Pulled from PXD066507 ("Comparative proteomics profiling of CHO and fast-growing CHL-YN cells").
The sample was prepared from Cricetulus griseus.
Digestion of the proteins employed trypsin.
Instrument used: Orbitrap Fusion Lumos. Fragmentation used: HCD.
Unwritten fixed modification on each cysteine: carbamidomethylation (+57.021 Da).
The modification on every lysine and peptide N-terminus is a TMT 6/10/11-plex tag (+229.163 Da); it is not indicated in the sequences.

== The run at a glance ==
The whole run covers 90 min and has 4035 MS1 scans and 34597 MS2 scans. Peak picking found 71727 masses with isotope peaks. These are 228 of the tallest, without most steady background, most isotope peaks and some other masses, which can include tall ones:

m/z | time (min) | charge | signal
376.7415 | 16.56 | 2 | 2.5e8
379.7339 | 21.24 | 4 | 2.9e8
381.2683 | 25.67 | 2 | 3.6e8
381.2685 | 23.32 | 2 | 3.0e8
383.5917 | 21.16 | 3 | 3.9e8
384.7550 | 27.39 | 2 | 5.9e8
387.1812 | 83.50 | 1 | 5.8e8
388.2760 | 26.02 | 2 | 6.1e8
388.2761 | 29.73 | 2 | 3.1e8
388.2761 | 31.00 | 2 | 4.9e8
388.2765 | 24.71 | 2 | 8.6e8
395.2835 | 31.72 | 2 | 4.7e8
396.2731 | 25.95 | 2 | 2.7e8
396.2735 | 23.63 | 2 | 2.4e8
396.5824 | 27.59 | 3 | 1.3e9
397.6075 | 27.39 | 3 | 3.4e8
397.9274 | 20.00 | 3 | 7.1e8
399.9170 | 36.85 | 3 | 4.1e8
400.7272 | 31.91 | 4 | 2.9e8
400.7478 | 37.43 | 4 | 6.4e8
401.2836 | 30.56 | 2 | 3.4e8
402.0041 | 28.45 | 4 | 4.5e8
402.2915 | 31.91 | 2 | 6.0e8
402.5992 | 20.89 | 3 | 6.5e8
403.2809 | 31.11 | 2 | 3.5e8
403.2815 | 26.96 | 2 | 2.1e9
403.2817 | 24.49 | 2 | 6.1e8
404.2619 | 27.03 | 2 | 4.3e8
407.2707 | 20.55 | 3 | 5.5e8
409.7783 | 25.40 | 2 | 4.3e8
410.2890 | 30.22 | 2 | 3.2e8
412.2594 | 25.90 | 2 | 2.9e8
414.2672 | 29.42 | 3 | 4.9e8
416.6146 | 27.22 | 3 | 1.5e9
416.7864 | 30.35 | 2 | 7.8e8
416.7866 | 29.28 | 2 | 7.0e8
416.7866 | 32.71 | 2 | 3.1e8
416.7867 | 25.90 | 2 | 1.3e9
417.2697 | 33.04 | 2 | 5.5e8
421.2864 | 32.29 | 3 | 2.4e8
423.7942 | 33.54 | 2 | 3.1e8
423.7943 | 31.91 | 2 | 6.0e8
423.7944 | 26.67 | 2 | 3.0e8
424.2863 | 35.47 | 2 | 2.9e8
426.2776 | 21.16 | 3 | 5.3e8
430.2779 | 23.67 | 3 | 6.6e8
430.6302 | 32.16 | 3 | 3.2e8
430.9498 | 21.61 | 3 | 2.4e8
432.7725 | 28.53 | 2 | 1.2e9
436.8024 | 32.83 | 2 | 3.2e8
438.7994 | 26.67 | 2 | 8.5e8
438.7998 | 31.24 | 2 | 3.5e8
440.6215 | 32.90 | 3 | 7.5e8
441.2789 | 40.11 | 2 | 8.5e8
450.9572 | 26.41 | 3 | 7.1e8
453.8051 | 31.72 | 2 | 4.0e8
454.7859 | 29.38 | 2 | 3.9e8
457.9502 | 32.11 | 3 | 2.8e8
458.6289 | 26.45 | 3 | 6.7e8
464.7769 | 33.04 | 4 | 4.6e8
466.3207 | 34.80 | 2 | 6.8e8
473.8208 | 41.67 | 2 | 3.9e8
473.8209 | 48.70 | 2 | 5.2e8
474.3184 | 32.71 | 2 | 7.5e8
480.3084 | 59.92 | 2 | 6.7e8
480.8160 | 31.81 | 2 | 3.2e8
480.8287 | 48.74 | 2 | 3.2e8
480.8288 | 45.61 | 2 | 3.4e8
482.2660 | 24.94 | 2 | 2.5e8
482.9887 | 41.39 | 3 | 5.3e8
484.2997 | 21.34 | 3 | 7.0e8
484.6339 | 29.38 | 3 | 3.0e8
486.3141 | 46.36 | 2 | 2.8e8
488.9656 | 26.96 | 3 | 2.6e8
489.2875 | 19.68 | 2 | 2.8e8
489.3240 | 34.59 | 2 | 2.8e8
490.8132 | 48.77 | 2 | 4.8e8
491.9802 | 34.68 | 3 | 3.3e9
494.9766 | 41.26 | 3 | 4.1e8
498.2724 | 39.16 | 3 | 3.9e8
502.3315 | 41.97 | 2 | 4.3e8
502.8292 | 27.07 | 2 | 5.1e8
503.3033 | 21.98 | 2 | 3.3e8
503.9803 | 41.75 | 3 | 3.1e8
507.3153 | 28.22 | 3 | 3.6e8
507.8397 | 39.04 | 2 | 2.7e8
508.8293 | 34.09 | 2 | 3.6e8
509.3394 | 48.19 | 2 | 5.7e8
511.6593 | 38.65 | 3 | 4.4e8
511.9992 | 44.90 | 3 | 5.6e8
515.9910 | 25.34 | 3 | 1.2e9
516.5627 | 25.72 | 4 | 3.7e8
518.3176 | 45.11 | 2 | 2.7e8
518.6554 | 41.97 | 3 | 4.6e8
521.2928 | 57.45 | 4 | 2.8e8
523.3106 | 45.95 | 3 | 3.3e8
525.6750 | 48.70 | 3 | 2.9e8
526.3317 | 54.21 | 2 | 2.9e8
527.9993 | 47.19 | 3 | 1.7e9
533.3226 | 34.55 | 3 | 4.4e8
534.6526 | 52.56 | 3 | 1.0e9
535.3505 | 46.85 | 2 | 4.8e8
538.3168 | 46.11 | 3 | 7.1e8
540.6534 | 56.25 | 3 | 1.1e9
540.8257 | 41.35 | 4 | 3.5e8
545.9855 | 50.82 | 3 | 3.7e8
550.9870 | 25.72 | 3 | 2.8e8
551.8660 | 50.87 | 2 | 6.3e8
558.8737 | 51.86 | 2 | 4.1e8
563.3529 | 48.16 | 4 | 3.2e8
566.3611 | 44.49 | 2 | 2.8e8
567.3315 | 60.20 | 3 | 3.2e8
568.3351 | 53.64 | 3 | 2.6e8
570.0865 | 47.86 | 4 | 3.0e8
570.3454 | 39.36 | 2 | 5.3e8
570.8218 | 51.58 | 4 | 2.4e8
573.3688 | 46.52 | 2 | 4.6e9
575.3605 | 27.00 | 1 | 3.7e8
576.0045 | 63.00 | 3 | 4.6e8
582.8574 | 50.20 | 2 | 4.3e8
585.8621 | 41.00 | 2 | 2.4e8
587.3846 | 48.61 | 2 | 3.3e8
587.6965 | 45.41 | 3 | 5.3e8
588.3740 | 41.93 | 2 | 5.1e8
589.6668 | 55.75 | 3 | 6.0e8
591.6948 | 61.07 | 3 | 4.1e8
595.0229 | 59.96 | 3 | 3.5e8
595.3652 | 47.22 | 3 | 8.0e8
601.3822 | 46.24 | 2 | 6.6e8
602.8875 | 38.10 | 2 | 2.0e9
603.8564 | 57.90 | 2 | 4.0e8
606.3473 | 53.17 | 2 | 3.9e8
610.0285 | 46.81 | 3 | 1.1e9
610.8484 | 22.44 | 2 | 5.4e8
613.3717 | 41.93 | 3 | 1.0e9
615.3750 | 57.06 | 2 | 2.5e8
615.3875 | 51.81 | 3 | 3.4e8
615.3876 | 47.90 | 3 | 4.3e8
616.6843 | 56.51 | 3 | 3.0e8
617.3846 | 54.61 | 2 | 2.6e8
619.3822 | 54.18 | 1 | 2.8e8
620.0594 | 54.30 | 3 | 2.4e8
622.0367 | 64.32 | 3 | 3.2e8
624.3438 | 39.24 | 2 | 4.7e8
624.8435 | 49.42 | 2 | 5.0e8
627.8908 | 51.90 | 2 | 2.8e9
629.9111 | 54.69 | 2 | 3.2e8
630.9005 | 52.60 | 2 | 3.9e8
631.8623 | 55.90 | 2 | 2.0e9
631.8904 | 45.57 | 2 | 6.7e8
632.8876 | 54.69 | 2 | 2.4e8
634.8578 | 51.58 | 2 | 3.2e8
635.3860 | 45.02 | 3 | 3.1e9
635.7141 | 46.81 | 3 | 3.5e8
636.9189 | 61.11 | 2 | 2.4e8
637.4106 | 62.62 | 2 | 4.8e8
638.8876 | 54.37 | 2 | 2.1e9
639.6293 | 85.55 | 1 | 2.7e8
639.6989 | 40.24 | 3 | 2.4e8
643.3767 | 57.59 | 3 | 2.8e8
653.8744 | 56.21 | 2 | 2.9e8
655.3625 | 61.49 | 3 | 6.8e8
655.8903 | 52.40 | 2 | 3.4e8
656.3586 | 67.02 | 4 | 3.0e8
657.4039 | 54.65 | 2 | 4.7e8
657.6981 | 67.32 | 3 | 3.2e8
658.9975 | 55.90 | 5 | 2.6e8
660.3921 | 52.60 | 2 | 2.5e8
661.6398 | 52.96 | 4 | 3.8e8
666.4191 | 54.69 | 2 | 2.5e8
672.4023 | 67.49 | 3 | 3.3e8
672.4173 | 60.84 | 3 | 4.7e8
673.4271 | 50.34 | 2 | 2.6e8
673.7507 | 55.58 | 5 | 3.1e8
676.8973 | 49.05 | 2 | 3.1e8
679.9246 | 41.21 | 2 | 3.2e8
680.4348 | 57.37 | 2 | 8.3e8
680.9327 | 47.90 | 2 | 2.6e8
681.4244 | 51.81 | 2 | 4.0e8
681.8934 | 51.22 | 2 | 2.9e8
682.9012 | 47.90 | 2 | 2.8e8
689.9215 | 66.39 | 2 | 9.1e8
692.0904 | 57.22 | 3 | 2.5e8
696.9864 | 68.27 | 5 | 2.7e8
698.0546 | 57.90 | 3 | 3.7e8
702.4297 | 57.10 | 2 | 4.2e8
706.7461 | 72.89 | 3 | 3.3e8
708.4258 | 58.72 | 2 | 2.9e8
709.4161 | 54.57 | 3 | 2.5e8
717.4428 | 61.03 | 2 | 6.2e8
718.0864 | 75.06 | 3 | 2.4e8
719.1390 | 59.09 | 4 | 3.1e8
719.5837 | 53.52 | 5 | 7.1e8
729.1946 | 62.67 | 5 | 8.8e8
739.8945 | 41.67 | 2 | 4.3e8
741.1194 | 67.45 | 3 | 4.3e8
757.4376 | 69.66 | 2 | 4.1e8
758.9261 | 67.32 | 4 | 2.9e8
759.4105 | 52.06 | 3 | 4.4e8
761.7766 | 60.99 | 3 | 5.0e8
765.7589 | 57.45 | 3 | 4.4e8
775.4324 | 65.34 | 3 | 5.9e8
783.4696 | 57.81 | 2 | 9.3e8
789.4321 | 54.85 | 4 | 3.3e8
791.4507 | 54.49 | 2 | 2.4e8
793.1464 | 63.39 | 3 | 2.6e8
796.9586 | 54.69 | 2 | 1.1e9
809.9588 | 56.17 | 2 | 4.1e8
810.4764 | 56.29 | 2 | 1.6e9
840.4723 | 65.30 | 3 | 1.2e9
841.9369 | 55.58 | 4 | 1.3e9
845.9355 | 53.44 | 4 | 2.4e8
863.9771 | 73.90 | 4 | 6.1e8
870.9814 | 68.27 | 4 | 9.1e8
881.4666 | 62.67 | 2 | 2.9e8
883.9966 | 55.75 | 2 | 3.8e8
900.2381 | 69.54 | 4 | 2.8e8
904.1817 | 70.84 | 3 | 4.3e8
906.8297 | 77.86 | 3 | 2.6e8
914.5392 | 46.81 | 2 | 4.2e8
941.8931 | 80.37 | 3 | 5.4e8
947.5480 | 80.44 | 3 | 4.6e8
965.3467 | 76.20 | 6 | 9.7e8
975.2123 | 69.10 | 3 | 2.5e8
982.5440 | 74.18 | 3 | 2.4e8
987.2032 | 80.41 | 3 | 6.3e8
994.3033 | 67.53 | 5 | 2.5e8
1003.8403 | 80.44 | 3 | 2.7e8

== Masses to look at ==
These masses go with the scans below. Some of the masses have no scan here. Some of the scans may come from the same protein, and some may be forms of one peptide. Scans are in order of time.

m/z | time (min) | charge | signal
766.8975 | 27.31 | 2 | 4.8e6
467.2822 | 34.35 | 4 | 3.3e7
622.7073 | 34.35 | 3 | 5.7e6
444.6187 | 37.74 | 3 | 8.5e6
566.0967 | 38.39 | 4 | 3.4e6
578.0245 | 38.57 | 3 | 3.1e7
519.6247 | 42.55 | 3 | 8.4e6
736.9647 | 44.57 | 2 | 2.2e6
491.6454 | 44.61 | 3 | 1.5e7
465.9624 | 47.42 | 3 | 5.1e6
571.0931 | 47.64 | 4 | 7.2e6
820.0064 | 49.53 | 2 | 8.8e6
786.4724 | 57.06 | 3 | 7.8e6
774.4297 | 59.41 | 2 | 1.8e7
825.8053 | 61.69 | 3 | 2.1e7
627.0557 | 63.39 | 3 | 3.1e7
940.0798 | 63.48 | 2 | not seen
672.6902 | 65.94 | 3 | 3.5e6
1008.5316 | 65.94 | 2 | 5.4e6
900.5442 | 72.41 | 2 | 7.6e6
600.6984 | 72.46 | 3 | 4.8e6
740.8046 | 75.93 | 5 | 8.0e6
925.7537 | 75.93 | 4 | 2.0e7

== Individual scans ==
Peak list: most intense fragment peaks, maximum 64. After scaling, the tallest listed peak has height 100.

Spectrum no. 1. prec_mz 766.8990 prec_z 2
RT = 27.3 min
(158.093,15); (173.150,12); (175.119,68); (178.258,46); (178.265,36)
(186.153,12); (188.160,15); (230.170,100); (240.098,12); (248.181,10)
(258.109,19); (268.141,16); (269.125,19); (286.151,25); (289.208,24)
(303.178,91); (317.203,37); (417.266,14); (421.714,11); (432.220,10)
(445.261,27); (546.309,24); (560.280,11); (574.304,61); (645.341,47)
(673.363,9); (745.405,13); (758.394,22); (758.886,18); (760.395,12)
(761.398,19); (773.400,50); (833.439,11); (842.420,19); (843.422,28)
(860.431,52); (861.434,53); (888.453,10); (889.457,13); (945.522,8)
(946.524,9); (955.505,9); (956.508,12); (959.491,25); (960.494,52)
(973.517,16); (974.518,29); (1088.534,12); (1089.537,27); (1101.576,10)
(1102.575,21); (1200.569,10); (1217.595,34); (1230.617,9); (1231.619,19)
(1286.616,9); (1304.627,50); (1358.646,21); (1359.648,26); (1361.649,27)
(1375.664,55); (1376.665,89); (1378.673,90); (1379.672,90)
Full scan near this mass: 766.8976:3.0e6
Matched peaks: [(230.17, "whole tag"), (303.18, "y2"), (175.12, "y1"), (574.30, "b3"), (861.43, "b6 13C"), (860.43, "b6"), (773.40, "b5"), (645.34, "b4"), (317.20, "b1"), (445.26, "b2"), (959.49, "y8"), (286.15, "y2-NH3"), (546.31, "a3"), (289.21, "a1"), (842.42, "b6-H2O"), (973.52, "b7"), (158.09, "y1-NH3"), (417.27, "a2"), (745.41, "a5"), (1088.53, "y9"), (760.40, "y6"), (560.28, "y4"), (432.22, "y3"), (1101.58, "b8"), (888.45, "y7"), (946.52, "a7 13C"), (1230.62, "b9"), (955.51, "b7-H2O"), (673.36, "y5"), (945.52, "a7")]
Top hit: SQEAQSLQEQR, probability 0.99

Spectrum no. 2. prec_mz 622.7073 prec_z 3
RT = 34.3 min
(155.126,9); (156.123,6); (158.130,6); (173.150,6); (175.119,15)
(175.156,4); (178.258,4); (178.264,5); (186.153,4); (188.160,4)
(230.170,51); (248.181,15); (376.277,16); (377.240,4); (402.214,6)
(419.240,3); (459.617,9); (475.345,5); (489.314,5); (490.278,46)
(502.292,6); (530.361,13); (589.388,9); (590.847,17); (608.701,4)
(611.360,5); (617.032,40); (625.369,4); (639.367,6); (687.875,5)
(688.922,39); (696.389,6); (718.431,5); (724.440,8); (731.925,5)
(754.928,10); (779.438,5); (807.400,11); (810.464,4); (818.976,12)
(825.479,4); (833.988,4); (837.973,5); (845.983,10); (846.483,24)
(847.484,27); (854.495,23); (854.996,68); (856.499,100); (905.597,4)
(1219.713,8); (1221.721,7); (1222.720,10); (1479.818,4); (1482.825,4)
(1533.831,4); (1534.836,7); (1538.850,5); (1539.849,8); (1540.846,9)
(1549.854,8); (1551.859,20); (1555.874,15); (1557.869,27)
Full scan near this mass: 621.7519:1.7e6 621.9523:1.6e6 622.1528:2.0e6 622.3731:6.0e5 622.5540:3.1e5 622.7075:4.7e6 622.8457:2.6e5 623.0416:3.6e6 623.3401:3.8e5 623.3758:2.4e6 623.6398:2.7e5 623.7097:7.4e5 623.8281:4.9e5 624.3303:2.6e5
Matched peaks: [(230.17, "whole tag"), (617.03, "p-NH3^3"), (376.28, "y1"), (589.39, "y3"), (502.29, "y6^2"), (639.37, "b6^2"), (696.39, "b7^2"), (718.43, "y4"), (475.35, "y2"), (687.88, "b7-NH3^2"), (377.24, "b1")]
Top hit: FKEREENVK, probability 0.99

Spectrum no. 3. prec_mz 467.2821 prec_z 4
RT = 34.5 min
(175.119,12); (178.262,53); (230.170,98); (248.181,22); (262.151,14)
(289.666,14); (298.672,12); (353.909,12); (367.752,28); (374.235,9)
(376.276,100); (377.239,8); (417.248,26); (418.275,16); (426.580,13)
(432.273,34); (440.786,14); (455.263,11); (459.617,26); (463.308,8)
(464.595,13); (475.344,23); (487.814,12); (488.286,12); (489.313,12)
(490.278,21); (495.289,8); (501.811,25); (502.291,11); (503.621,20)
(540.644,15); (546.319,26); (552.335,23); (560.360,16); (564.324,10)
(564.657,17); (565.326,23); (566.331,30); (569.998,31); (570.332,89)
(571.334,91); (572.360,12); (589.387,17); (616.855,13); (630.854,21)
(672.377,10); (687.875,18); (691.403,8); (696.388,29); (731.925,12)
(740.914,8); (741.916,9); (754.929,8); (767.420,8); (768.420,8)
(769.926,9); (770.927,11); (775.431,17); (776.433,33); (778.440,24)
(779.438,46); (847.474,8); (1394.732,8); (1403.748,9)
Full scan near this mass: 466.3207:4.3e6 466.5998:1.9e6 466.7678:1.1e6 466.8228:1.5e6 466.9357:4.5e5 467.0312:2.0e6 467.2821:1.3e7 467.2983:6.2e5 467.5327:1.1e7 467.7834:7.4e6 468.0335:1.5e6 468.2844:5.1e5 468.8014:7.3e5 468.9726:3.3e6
Same neutral mass as scan 2, in a different charge state and at about the same time. The peaks in common include that scan's b1, b7^2, y1, y2, y3 and y6^2.
Matched peaks: [(376.28, "y1"), (230.17, "whole tag"), (432.27, "b3^2"), (566.33, "b5-NH3^2"), (696.39, "b7^2"), (367.75, "b2^2"), (501.81, "b4-NH3^2"), (475.34, "y2"), (630.85, "b6-NH3^2"), (687.88, "b7-NH3^2"), (589.39, "y3"), (464.60, "b7^3"), (426.58, "b6^3"), (572.36, "y3-NH3"), (502.29, "y6^2"), (847.47, "y5"), (377.24, "b1")]
Top hit: FKEREENVK, probability 0.99

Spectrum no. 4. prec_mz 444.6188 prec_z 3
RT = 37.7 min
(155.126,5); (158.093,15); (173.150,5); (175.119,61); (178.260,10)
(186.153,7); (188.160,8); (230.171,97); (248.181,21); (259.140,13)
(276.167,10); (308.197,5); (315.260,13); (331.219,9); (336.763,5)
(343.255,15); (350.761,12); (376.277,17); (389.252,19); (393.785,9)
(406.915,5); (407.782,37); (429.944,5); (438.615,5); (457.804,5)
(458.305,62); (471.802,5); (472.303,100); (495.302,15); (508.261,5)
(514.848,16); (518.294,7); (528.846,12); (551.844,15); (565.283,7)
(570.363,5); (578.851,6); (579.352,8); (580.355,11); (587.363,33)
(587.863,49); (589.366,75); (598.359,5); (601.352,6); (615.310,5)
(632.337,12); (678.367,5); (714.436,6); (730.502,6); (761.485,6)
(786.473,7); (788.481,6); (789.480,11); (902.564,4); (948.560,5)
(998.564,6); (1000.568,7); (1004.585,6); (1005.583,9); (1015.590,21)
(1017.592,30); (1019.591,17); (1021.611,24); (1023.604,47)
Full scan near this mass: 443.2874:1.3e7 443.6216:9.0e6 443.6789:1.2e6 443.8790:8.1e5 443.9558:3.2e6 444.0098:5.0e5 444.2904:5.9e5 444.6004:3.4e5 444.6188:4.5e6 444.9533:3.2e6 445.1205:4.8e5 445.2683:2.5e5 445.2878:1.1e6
Matched peaks: [(472.30, "b4^2"), (230.17, "whole tag"), (175.12, "y1"), (407.78, "b3^2"), (389.25, "y3"), (158.09, "y1-NH3"), (343.26, "b1"), (495.30, "y6^2"), (259.14, "y2-NH3"), (315.26, "a1"), (632.34, "y5"), (350.76, "b2^2"), (528.85, "b5^2"), (276.17, "y2"), (518.29, "y4"), (601.35, "internal KNE"), (714.44, "internal KNEI"), (570.36, "b6-H2O^2"), (615.31, "y5-NH3"), (438.62, "p-H2O^3")]
Top hit: LKNEITR, probability 0.99

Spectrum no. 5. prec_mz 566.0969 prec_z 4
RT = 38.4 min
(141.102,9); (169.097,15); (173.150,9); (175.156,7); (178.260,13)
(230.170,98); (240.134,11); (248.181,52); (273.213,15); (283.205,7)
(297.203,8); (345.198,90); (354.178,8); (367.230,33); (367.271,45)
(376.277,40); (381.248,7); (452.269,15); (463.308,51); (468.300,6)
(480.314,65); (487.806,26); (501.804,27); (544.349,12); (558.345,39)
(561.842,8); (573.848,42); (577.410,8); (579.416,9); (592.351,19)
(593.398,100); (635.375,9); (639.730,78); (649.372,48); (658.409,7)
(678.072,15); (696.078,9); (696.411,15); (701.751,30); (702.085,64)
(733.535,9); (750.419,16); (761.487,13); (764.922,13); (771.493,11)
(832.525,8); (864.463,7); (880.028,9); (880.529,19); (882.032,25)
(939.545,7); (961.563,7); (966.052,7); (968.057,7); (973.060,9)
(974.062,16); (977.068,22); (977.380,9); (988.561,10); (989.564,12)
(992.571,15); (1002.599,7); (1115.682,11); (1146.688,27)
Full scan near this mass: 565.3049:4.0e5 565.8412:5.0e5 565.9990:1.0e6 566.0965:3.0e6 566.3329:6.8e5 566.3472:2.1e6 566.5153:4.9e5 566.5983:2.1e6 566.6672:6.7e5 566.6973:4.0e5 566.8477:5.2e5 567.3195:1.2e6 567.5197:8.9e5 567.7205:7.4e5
Matched peaks: [(230.17, "whole tag"), (345.20, "b1"), (639.73, "y12^3"), (367.27, "y2^2"), (573.85, "y6^2"), (376.28, "y1"), (558.35, "b7^2"), (501.80, "b6^2"), (1146.69, "y6"), (452.27, "b5^2"), (764.92, "b11^2"), (1115.68, "b7"), (733.54, "y2"), (561.84, "p-NH3^4"), (1002.60, "b6"), (468.30, "y4^2")]
Top hit: N(deam)GKGSVLPNSDKK, probability 0.99

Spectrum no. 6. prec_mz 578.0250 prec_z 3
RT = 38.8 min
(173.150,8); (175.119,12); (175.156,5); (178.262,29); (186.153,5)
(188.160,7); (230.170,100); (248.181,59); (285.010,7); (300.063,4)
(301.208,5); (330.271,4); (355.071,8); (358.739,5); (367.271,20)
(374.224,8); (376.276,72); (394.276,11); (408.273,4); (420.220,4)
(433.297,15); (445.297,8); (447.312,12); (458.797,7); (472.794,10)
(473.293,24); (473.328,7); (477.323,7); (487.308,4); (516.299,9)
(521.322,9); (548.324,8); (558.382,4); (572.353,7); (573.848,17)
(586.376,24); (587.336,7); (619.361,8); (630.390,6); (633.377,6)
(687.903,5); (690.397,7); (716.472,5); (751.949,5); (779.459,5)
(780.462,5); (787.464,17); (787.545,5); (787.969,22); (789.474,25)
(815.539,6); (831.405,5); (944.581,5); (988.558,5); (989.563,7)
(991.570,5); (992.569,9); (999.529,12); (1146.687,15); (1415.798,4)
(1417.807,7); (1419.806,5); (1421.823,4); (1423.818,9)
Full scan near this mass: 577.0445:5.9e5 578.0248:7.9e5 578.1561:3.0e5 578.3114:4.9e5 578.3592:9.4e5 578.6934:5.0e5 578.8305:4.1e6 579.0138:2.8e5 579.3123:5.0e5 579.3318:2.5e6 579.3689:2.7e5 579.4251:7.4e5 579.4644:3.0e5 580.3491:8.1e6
Against scan 5, this peptide measures about 529.31 Da lighter. Recurring here: scan 5's y1, y2^2, y6 and y6^2. Moved by the same mass: that scan's b6 to 473.29 (b3 here), b7 to 586.38 (b4 here).
Matched peaks: [(230.17, "whole tag"), (376.28, "y1"), (473.29, "b3"), (586.38, "b4"), (367.27, "y2^2"), (573.85, "y6^2"), (1146.69, "y6"), (999.53, "b8"), (374.22, "b2"), (445.30, "a3"), (572.35, "p-NH3^3"), (630.39, "y7^2"), (779.46, "b6-H2O"), (558.38, "a4")]
Top hit: GSVLPNSDKK, probability 0.99

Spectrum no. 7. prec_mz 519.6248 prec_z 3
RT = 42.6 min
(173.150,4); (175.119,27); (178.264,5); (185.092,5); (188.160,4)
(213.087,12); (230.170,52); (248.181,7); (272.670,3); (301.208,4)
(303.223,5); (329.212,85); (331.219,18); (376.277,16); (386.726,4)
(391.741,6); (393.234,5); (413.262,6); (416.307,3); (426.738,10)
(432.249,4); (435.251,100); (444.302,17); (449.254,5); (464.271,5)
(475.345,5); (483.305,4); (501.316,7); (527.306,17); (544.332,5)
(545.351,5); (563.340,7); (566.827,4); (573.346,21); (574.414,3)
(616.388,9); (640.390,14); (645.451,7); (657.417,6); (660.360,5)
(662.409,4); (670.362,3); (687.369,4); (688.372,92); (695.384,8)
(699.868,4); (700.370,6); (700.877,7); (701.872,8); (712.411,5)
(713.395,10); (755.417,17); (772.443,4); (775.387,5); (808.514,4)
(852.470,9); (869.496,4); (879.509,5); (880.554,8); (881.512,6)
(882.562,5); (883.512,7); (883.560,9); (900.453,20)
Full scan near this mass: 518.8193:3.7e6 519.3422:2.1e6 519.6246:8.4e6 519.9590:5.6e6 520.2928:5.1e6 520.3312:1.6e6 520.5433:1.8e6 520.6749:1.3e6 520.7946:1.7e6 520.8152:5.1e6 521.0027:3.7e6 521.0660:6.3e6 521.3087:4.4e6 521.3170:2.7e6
Matched peaks: [(435.25, "y7^2"), (688.37, "b4"), (329.21, "y5^2"), (230.17, "whole tag"), (175.12, "y1"), (573.35, "b3"), (900.45, "b6"), (331.22, "b1"), (755.42, "y6-NH3"), (527.31, "y4-NH3"), (444.30, "b2"), (640.39, "y5-NH3"), (213.09, "internal DP"), (426.74, "y7-NH3^2"), (852.47, "y7-NH3"), (695.38, "internal PDLNVR"), (657.42, "y5"), (413.26, "y3-NH3"), (303.22, "a1"), (185.09, "internal DP-CO"), (544.33, "y4"), (545.35, "a3"), (869.50, "y7"), (483.31, "internal LNVR"), (386.73, "y6^2"), (772.44, "y6"), (670.36, "b4-H2O"), (272.67, "y4^2"), (416.31, "a2")]
Top hit: TLEDPDLNVRR, probability 0.99

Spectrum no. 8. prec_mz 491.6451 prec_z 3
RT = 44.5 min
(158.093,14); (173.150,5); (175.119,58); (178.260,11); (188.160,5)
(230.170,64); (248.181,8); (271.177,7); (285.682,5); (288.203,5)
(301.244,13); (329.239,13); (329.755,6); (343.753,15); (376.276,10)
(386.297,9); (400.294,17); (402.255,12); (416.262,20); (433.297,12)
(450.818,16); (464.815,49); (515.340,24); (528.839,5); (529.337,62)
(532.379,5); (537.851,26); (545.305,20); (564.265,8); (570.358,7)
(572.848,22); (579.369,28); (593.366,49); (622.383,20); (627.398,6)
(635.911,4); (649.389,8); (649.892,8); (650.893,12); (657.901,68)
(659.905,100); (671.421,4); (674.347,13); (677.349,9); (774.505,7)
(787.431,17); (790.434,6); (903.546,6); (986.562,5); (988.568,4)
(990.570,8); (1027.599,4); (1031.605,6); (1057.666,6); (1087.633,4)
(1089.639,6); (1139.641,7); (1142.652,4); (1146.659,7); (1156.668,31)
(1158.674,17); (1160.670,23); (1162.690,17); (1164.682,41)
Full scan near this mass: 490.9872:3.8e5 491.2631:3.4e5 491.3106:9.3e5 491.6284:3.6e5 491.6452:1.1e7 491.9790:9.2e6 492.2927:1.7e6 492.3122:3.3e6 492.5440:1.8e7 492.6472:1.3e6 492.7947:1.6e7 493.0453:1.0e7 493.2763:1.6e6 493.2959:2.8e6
Matched peaks: [(230.17, "whole tag"), (529.34, "b5^2"), (175.12, "y1"), (593.37, "b6^2"), (464.82, "b4^2"), (572.85, "y7^2"), (545.31, "y4"), (416.26, "y3"), (787.43, "y6"), (400.29, "b3^2"), (343.75, "b2^2"), (158.09, "y1-NH3"), (674.35, "y5"), (301.24, "a1"), (329.24, "b1"), (271.18, "y2-NH3"), (1057.67, "b5"), (288.20, "y2")]
Top hit: VKLEEQLR, probability 0.99

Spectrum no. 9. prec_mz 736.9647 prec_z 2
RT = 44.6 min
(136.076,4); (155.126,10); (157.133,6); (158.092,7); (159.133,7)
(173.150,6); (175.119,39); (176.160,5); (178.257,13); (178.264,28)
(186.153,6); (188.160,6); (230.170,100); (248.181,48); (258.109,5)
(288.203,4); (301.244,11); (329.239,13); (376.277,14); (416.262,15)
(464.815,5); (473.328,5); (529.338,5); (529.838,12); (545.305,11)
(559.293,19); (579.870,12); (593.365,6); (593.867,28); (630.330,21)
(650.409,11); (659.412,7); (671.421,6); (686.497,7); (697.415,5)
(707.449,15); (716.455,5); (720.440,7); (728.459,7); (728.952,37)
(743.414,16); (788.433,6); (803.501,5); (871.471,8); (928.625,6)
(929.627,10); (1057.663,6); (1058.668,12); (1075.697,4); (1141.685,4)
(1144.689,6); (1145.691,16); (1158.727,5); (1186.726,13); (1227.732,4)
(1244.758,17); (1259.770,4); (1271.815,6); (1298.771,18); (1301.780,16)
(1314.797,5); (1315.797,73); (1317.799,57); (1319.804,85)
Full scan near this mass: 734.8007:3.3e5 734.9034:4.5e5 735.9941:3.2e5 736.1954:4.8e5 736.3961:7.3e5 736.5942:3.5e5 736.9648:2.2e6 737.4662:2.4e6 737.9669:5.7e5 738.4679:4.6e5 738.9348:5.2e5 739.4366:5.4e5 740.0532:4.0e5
The same neutral mass as scan 8, in a different charge state and at about the same time. Recurring here: that scan's b4^2, b5, b5^2, b6^2, y1, y2, y3 and y4.
Matched peaks: [(230.17, "whole tag"), (175.12, "y1"), (416.26, "y3"), (329.24, "b1"), (545.31, "y4"), (301.24, "a1"), (686.50, "b2"), (158.09, "y1-NH3"), (1144.69, "y7"), (593.37, "b6^2"), (928.63, "b4"), (1057.66, "b5"), (529.34, "b5^2"), (464.82, "b4^2"), (288.20, "y2")]
Top hit: VKLEEQLR, probability 0.99

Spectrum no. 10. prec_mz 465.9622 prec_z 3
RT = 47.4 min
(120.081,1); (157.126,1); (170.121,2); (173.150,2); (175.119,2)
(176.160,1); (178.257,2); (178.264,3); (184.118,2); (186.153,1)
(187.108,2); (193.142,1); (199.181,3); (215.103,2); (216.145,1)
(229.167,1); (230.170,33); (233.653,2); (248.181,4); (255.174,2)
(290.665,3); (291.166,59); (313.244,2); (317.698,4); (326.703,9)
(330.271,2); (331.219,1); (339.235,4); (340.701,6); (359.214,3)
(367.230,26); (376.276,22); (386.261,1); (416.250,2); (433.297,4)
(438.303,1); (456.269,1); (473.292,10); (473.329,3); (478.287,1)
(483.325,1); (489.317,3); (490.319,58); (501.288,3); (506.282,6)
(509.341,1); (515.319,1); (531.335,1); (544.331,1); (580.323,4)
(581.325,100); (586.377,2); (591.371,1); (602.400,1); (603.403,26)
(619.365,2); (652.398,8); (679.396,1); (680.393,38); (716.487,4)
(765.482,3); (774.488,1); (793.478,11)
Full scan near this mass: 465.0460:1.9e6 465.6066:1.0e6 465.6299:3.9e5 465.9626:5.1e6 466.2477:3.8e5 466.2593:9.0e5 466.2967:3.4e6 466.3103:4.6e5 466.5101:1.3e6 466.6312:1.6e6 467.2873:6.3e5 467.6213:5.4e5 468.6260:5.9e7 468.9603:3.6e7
Matched peaks: [(581.33, "b3"), (291.17, "b3^2"), (490.32, "y2"), (680.39, "b4"), (230.17, "whole tag"), (367.23, "b1"), (603.40, "y3"), (376.28, "y1"), (793.48, "b5"), (473.29, "y2-NH3"), (652.40, "a4"), (340.70, "b4^2"), (716.49, "y4"), (339.24, "a1"), (765.48, "a5"), (184.12, "b1^2"), (187.11, "internal VD-CO"), (233.65, "b2^2"), (586.38, "y3-NH3"), (215.10, "internal VD"), (438.30, "a2")]
Top hit: HVDVLINK, probability 0.99

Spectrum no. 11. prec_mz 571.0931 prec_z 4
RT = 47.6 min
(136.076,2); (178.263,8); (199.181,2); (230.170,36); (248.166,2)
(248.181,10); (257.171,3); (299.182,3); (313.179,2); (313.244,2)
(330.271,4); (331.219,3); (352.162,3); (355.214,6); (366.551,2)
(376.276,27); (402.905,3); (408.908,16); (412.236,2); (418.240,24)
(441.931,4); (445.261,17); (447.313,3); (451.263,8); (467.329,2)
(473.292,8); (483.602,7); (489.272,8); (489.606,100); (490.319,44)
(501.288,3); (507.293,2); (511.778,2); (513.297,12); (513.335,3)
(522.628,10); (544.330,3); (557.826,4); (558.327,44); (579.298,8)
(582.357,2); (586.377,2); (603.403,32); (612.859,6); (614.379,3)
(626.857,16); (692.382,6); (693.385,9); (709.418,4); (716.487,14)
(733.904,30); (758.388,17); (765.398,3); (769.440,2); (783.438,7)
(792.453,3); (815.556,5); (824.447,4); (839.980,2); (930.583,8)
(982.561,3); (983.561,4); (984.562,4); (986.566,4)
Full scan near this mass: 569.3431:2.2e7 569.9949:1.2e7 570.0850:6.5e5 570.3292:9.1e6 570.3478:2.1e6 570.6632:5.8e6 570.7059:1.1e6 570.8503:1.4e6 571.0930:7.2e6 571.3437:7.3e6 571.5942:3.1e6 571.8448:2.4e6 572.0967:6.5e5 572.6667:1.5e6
Relative to scan 10, this peptide measures about 885.48 Da heavier. Recurring here: scan 10's y1, y2, y3 and y4. Shifted by that mass, divided by the ion's charge: scan 10's b1^2 to 626.86 (b7^2 here), b3^2 to 733.90 (b9^2 here), b4^2 to 783.44 (b10^2 here).
Matched peaks: [(489.61, "b9^3"), (490.32, "y2"), (558.33, "b6^2"), (230.17, "whole tag"), (603.40, "y3"), (733.90, "b9^2"), (376.28, "y1"), (418.24, "b7^3"), (445.26, "b2"), (758.39, "b5"), (626.86, "b7^2"), (716.49, "y4"), (522.63, "b10^3"), (451.26, "b8^3"), (473.29, "y2-NH3"), (930.58, "y6"), (783.44, "b10^2"), (815.56, "y5"), (709.42, "internal DKHV"), (331.22, "b1"), (352.16, "internal HVD"), (839.98, "b11^2"), (586.38, "y3-NH3")]
Top hit: TNPTDKHVDVLINK, probability 0.99

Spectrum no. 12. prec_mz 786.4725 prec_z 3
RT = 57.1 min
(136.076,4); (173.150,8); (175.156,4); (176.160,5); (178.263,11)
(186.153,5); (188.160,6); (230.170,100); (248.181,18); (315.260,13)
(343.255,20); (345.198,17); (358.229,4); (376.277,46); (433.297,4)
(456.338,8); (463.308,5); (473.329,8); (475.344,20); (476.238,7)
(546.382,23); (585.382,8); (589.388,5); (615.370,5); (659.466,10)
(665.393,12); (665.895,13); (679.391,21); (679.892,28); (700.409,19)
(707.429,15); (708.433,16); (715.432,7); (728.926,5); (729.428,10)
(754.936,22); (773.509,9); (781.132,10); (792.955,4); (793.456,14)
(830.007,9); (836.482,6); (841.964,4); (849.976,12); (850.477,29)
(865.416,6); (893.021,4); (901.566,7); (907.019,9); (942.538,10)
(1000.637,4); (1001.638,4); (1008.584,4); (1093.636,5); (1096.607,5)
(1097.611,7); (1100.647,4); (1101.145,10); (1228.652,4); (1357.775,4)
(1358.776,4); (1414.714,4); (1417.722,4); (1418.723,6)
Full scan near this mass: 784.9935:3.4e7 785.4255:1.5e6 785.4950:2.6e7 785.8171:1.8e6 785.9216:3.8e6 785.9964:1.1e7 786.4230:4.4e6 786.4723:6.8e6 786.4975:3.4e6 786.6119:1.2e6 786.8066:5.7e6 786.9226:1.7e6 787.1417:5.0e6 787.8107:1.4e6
Matched peaks: [(230.17, "whole tag"), (376.28, "y1"), (679.89, "b8^2 13C"), (546.38, "y3"), (679.39, "b8^2"), (475.34, "y2"), (343.26, "b1"), (700.41, "b4"), (315.26, "a1"), (849.98, "b11^2"), (942.54, "y13-H2O^2"), (659.47, "y4"), (773.51, "y5"), (585.38, "b3"), (456.34, "b2"), (901.57, "y6"), (728.93, "b9^2"), (792.96, "b10^2"), (1001.64, "y7 13C"), (1358.78, "b8 13C"), (1000.64, "y7"), (1357.78, "b8")]
Top hit: LLEDKNGEVQNLAVK, probability 0.99

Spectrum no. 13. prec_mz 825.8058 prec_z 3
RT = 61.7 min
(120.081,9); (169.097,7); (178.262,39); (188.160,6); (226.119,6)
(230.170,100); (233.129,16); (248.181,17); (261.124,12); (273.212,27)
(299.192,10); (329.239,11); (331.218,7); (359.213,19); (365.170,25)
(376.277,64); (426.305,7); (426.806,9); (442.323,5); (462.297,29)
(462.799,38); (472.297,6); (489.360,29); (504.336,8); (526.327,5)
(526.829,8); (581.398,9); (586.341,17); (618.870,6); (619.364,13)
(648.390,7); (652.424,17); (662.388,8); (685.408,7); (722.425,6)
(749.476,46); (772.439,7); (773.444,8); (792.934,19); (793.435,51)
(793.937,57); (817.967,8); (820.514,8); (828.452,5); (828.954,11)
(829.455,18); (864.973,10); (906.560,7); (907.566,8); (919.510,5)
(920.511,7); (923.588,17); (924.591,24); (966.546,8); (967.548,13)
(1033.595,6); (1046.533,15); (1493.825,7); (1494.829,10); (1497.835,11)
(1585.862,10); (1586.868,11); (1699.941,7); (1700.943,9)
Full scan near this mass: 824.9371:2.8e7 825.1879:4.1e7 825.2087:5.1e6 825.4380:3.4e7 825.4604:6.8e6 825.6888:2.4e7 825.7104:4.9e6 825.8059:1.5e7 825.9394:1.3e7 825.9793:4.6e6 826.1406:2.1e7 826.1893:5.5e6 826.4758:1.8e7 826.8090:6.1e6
Matched peaks: [(230.17, "whole tag"), (376.28, "y1"), (749.48, "y4"), (462.30, "b6^2"), (489.36, "y2"), (792.93, "b12^2"), (829.46, "b13^2 13C2"), (652.42, "y3"), (923.59, "b6"), (329.24, "b1"), (828.95, "b13^2 13C"), (120.08, "F immonium"), (581.40, "b3-NH3"), (820.51, "y5"), (906.56, "b6-NH3"), (442.32, "b2"), (526.33, "b7^2"), (828.45, "b13^2")]
Top hit: VIRPLDQPSSFDAAPYIK, probability 0.99

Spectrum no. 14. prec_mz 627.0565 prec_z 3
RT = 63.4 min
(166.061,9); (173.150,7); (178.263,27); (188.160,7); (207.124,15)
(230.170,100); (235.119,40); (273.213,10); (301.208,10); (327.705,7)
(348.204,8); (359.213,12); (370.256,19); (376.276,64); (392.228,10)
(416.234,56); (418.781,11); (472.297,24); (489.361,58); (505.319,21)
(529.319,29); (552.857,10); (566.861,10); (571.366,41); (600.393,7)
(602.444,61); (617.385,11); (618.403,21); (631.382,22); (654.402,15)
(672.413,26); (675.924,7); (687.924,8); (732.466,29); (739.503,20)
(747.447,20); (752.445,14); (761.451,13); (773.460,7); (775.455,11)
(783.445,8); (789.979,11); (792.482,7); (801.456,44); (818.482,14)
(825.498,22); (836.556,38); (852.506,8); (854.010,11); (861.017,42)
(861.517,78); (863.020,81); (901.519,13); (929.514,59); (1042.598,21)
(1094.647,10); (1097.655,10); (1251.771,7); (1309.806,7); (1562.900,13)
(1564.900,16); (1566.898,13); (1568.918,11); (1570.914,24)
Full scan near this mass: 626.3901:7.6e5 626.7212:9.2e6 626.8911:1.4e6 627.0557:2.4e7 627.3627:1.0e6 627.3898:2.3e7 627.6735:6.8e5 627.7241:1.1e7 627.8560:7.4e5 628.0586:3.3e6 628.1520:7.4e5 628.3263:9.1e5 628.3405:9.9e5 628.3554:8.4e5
Matched peaks: [(230.17, "whole tag"), (376.28, "y1"), (416.23, "b2"), (529.32, "b3"), (732.47, "y8^2"), (631.38, "b7^2"), (618.40, "y3"), (505.32, "y2"), (747.45, "y4"), (752.45, "b9^2"), (775.46, "b5"), (617.39, "y6-H2O^2"), (789.98, "y9^2"), (566.86, "b6^2"), (552.86, "y5^2"), (301.21, "b1"), (273.21, "a1"), (687.92, "b8^2"), (1251.77, "y6"), (675.92, "y7^2"), (600.39, "y3-H2O")]
Top hit: ADLVFKEIEK, probability 0.99
Further peaks fit a co-eluting peptide: ELVTEQLPHLLK, 3+, precursor 626.72. Ions: b2 472.30, y2 489.36, b3 571.37, y3 602.44, b4 672.41, y4 739.50, b5 801.46, y5 836.56, b6 929.51, b7 1042.60

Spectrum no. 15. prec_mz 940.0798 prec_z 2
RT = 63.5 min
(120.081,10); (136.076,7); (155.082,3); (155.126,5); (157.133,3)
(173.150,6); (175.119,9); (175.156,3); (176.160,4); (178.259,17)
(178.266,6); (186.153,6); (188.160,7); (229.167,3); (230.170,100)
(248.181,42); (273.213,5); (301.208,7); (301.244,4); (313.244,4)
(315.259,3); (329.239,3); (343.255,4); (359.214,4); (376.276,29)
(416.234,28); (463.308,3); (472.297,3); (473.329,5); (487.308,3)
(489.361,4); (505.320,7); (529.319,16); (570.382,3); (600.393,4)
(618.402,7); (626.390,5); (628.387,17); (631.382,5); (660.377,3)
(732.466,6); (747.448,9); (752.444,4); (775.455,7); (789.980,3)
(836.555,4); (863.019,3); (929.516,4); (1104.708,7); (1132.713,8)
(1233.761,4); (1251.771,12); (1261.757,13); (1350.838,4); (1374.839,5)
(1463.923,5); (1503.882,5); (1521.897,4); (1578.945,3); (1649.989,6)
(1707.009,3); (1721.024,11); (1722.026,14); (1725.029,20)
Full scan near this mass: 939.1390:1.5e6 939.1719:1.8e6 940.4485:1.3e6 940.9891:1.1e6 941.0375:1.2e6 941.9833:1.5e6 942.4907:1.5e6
The same neutral mass as scan 14, at another charge and at about the same time. The peaks in common include scan 14's b9^2, y1, y2, y3, y4, y6, y8^2 and y9^2.
Matched peaks: [(230.17, "whole tag"), (376.28, "y1"), (416.23, "b2"), (628.39, "b4"), (529.32, "b3"), (1261.76, "b7"), (1251.77, "y6"), (120.08, "F immonium"), (747.45, "y4"), (1132.71, "b6"), (1104.71, "y5"), (618.40, "y3"), (301.21, "b1"), (775.46, "b5"), (505.32, "y2"), (732.47, "y8^2"), (1463.92, "y8"), (1503.88, "b9"), (273.21, "a1"), (626.39, "y6^2"), (1374.84, "b8"), (631.38, "b7^2"), (1233.76, "y6-H2O"), (1350.84, "y7"), (600.39, "y3-H2O"), (752.44, "b9^2"), (1578.95, "y9"), (789.98, "y9^2"), (487.31, "y2-H2O")]
Top hit: ADLVFKEIEK, probability 0.99

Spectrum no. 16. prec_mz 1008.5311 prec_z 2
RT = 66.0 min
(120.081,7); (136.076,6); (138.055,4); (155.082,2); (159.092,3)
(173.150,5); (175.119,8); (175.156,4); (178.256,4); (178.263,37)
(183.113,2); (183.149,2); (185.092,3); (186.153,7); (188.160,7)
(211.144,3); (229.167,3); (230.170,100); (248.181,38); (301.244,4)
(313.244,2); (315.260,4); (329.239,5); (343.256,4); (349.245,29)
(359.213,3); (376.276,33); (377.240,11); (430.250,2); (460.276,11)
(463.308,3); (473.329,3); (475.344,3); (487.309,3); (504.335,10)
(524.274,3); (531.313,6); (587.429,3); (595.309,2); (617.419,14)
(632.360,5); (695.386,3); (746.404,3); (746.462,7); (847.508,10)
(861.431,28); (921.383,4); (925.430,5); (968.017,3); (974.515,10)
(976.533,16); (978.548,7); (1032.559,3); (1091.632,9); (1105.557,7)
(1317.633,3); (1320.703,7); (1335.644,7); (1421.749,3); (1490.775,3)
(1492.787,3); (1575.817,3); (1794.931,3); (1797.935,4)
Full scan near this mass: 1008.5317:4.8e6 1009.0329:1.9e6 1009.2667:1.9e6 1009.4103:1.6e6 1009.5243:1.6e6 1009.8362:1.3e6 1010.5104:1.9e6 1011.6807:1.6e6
Matched peaks: [(230.17, "whole tag"), (376.28, "y1"), (349.25, "a1"), (861.43, "b6-CH4SO"), (976.53, "p-CH4SO^2"), (617.42, "y3"), (377.24, "b1"), (460.28, "b2-CH4SO"), (847.51, "y5"), (974.52, "b7-CH4SO"), (504.34, "y2"), (1091.63, "y7"), (1105.56, "b8-CH4SO"), (120.08, "F immonium"), (1320.70, "y9"), (978.55, "y6"), (746.46, "y4"), (1335.64, "b10-CH4SO"), (531.31, "b3-CH4SO"), (925.43, "b6"), (632.36, "b4-CH4SO"), (746.40, "b5-CH4SO"), (487.31, "y2-NH3"), (1421.75, "y10"), (524.27, "b2"), (1492.79, "y11"), (1575.82, "y12-CH4SO"), (595.31, "b3")]
Top hit: FM(ox)ATNDLMTELQK, probability 0.99

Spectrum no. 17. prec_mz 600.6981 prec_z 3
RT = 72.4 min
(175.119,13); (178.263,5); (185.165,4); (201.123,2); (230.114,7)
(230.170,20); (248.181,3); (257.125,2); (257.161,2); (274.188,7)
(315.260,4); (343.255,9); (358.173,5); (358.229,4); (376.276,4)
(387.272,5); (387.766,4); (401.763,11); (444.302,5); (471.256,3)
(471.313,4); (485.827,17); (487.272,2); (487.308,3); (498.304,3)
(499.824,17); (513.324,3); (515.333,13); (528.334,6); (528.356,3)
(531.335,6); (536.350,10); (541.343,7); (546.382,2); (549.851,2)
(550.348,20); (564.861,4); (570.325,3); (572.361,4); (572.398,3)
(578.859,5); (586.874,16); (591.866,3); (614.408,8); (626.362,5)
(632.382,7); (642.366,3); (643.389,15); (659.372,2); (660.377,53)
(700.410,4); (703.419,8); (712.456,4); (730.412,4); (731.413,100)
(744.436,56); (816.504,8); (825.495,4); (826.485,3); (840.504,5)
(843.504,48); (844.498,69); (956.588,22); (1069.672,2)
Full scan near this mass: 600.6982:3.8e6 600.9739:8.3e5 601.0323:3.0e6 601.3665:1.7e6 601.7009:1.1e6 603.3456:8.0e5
Matched peaks: [(731.41, "b5"), (844.50, "b6"), (744.44, "y6"), (660.38, "b4"), (843.50, "y7"), (956.59, "y8"), (230.17, "whole tag"), (643.39, "y5"), (175.12, "y1"), (515.33, "y4"), (343.26, "b1"), (703.42, "a5"), (816.50, "a6"), (632.38, "a4"), (230.11, "internal TQ"), (274.19, "y2"), (531.34, "b3"), (444.30, "b2"), (387.27, "y3"), (358.17, "internal TQQ"), (626.36, "y5-NH3"), (825.50, "y7-H2O"), (315.26, "a1"), (513.32, "b3-H2O"), (826.49, "b6-H2O"), (642.37, "b4-H2O"), (498.30, "y4-NH3"), (471.26, "internal TQQL"), (257.13, "internal QQ"), (201.12, "internal VT"), (257.16, "y2-NH3"), (1069.67, "y9")]
Top hit: ITSEALLVTQQLVR, probability 0.99

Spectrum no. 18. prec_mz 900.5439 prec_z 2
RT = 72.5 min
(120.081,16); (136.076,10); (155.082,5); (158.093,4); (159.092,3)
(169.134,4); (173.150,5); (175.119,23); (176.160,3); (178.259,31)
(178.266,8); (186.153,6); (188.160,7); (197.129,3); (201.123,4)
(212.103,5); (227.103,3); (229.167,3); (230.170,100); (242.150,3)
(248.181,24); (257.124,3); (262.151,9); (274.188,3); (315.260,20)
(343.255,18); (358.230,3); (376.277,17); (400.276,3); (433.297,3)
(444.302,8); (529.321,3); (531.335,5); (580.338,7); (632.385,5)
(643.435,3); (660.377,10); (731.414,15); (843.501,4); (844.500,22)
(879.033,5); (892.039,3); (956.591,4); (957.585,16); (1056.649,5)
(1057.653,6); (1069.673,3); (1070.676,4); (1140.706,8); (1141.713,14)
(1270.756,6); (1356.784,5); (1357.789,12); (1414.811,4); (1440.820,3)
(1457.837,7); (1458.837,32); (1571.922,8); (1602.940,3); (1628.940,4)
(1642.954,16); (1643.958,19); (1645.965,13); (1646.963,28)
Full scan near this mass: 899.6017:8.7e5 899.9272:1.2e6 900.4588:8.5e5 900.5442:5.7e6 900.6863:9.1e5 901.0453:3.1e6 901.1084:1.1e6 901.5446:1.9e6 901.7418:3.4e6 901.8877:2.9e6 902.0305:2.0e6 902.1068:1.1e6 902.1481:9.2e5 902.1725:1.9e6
The same neutral mass as scan 17, at another charge and at about the same time. Recurring here: that scan's b4, b5, b6, y1, y2, y7, y8 and y9.
Matched peaks: [(230.17, "whole tag"), (175.12, "y1"), (844.50, "b6"), (315.26, "a1"), (343.26, "b1"), (957.59, "b7"), (731.41, "b5"), (660.38, "b4"), (444.30, "b2"), (1140.71, "y10"), (1457.84, "y13"), (1057.65, "b8 13C"), (632.39, "a4"), (1056.65, "b8"), (531.34, "b3"), (1356.78, "y12"), (956.59, "y8"), (158.09, "y1-NH3"), (1070.68, "y9 13C"), (843.50, "y7"), (1069.67, "y9"), (1440.82, "y13-NH3"), (892.04, "p-NH3^2"), (274.19, "y2")]
Top hit: ITSEALLVTQQLVR, probability 0.99

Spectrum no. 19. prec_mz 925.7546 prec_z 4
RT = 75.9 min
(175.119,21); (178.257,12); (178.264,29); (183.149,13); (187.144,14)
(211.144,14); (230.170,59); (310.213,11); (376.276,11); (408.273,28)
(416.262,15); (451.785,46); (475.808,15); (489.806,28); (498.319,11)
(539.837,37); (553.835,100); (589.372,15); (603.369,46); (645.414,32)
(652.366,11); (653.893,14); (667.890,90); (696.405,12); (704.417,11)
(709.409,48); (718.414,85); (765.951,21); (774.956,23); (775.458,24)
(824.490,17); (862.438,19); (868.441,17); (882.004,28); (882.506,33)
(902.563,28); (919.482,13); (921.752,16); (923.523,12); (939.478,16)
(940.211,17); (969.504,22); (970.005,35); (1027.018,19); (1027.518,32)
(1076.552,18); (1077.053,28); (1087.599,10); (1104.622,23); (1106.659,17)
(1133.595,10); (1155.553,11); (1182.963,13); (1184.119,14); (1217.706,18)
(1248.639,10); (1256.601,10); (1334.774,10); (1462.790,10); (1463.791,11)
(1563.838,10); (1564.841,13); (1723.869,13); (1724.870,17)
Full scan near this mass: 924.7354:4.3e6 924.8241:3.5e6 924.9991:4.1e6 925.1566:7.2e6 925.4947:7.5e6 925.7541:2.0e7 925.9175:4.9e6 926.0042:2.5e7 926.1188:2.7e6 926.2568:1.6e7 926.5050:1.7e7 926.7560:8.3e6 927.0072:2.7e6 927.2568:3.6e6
Matched peaks: [(553.84, "b5^2"), (667.89, "b7^2"), (718.41, "b8^2"), (230.17, "whole tag"), (709.41, "b8-H2O^2"), (451.79, "y5^2"), (603.37, "b6^2"), (970.01, "y14^2 13C"), (882.51, "b11^2 13C"), (1027.52, "y15^2 13C"), (1077.05, "y16^2 13C"), (902.56, "y5"), (408.27, "b3^2"), (489.81, "b4^2"), (882.00, "b11^2"), (775.46, "b9^2 13C"), (1104.62, "y7"), (774.96, "b9^2"), (969.50, "y14^2"), (765.95, "b9-H2O^2"), (175.12, "y1"), (862.44, "y12^2"), (1027.02, "y15^2"), (1076.55, "y16^2"), (1217.71, "y8"), (824.49, "b10^2"), (1106.66, "b5"), (1724.87, "y12 13C"), (416.26, "y3"), (1564.84, "y11 13C"), (1723.87, "y12"), (923.52, "b12-H2O^2"), (1463.79, "y10 13C"), (1462.79, "y10"), (1087.60, "y7-NH3"), (1563.84, "y11"), (1334.77, "b7")]
Top hit: VKEYQVETIVDTLCTNMLSDKEQLR, probability 0.99

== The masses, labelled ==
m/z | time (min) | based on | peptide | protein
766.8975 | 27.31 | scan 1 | SQEAQSLQEQR | Golga2
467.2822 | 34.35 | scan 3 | FKEREENVK | Cand1
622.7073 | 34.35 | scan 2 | FKEREENVK | Cand1
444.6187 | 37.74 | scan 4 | LKNEITR | Cand1
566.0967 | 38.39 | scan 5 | N(deam)GKGSVLPNSDKK | Scp2
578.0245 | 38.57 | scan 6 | GSVLPNSDKK | Scp2
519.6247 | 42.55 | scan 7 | TLEDPDLNVRR | Cand1
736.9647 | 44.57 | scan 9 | VKLEEQLR | GrpE protein homolog (G3GWC4)
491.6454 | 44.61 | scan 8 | VKLEEQLR | GrpE protein homolog (G3GWC4)
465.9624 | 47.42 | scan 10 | HVDVLINK | Scp2
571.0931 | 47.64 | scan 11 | TNPTDKHVDVLINK | Scp2
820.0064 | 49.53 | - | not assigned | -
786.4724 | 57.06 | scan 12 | LLEDKNGEVQNLAVK | Cand1
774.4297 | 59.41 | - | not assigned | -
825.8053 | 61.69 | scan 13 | VIRPLDQPSSFDAAPYIK | Cand1
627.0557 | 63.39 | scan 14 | ADLVFKEIEK | Scp2
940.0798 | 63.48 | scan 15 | ADLVFKEIEK | Scp2
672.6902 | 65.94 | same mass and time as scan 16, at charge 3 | FM(ox)ATNDLMTELQK | Cand1
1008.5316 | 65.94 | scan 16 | FM(ox)ATNDLMTELQK | Cand1
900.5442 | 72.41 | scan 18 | ITSEALLVTQQLVR | Cand1
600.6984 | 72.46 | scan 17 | ITSEALLVTQQLVR | Cand1
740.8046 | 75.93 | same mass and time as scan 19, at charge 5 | VKEYQVETIVDTLCTNMLSDKEQLR | Cand1
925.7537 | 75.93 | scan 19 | VKEYQVETIVDTLCTNMLSDKEQLR | Cand1

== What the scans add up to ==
- Scans 2, 3, 4, 7, 12, 13, 16, 17, 18 and 19: 8 peptides of Cullin-associated NEDD8-dissociated protein 1 isoform X2 (Cand1, A0A9J7F529). These scans cover residues 24-36, 56-70, 79-103, 383-391, 535-566, 619-625 and 1014-1024 of its 1230 residues.
- Scans 5, 6, 10, 11, 14 and 15: 5 peptides of Sterol carrier protein 2 (Scp2, G3GW11). These scans cover residues 137-150, 433-442 and 480-492 of its 547 residues.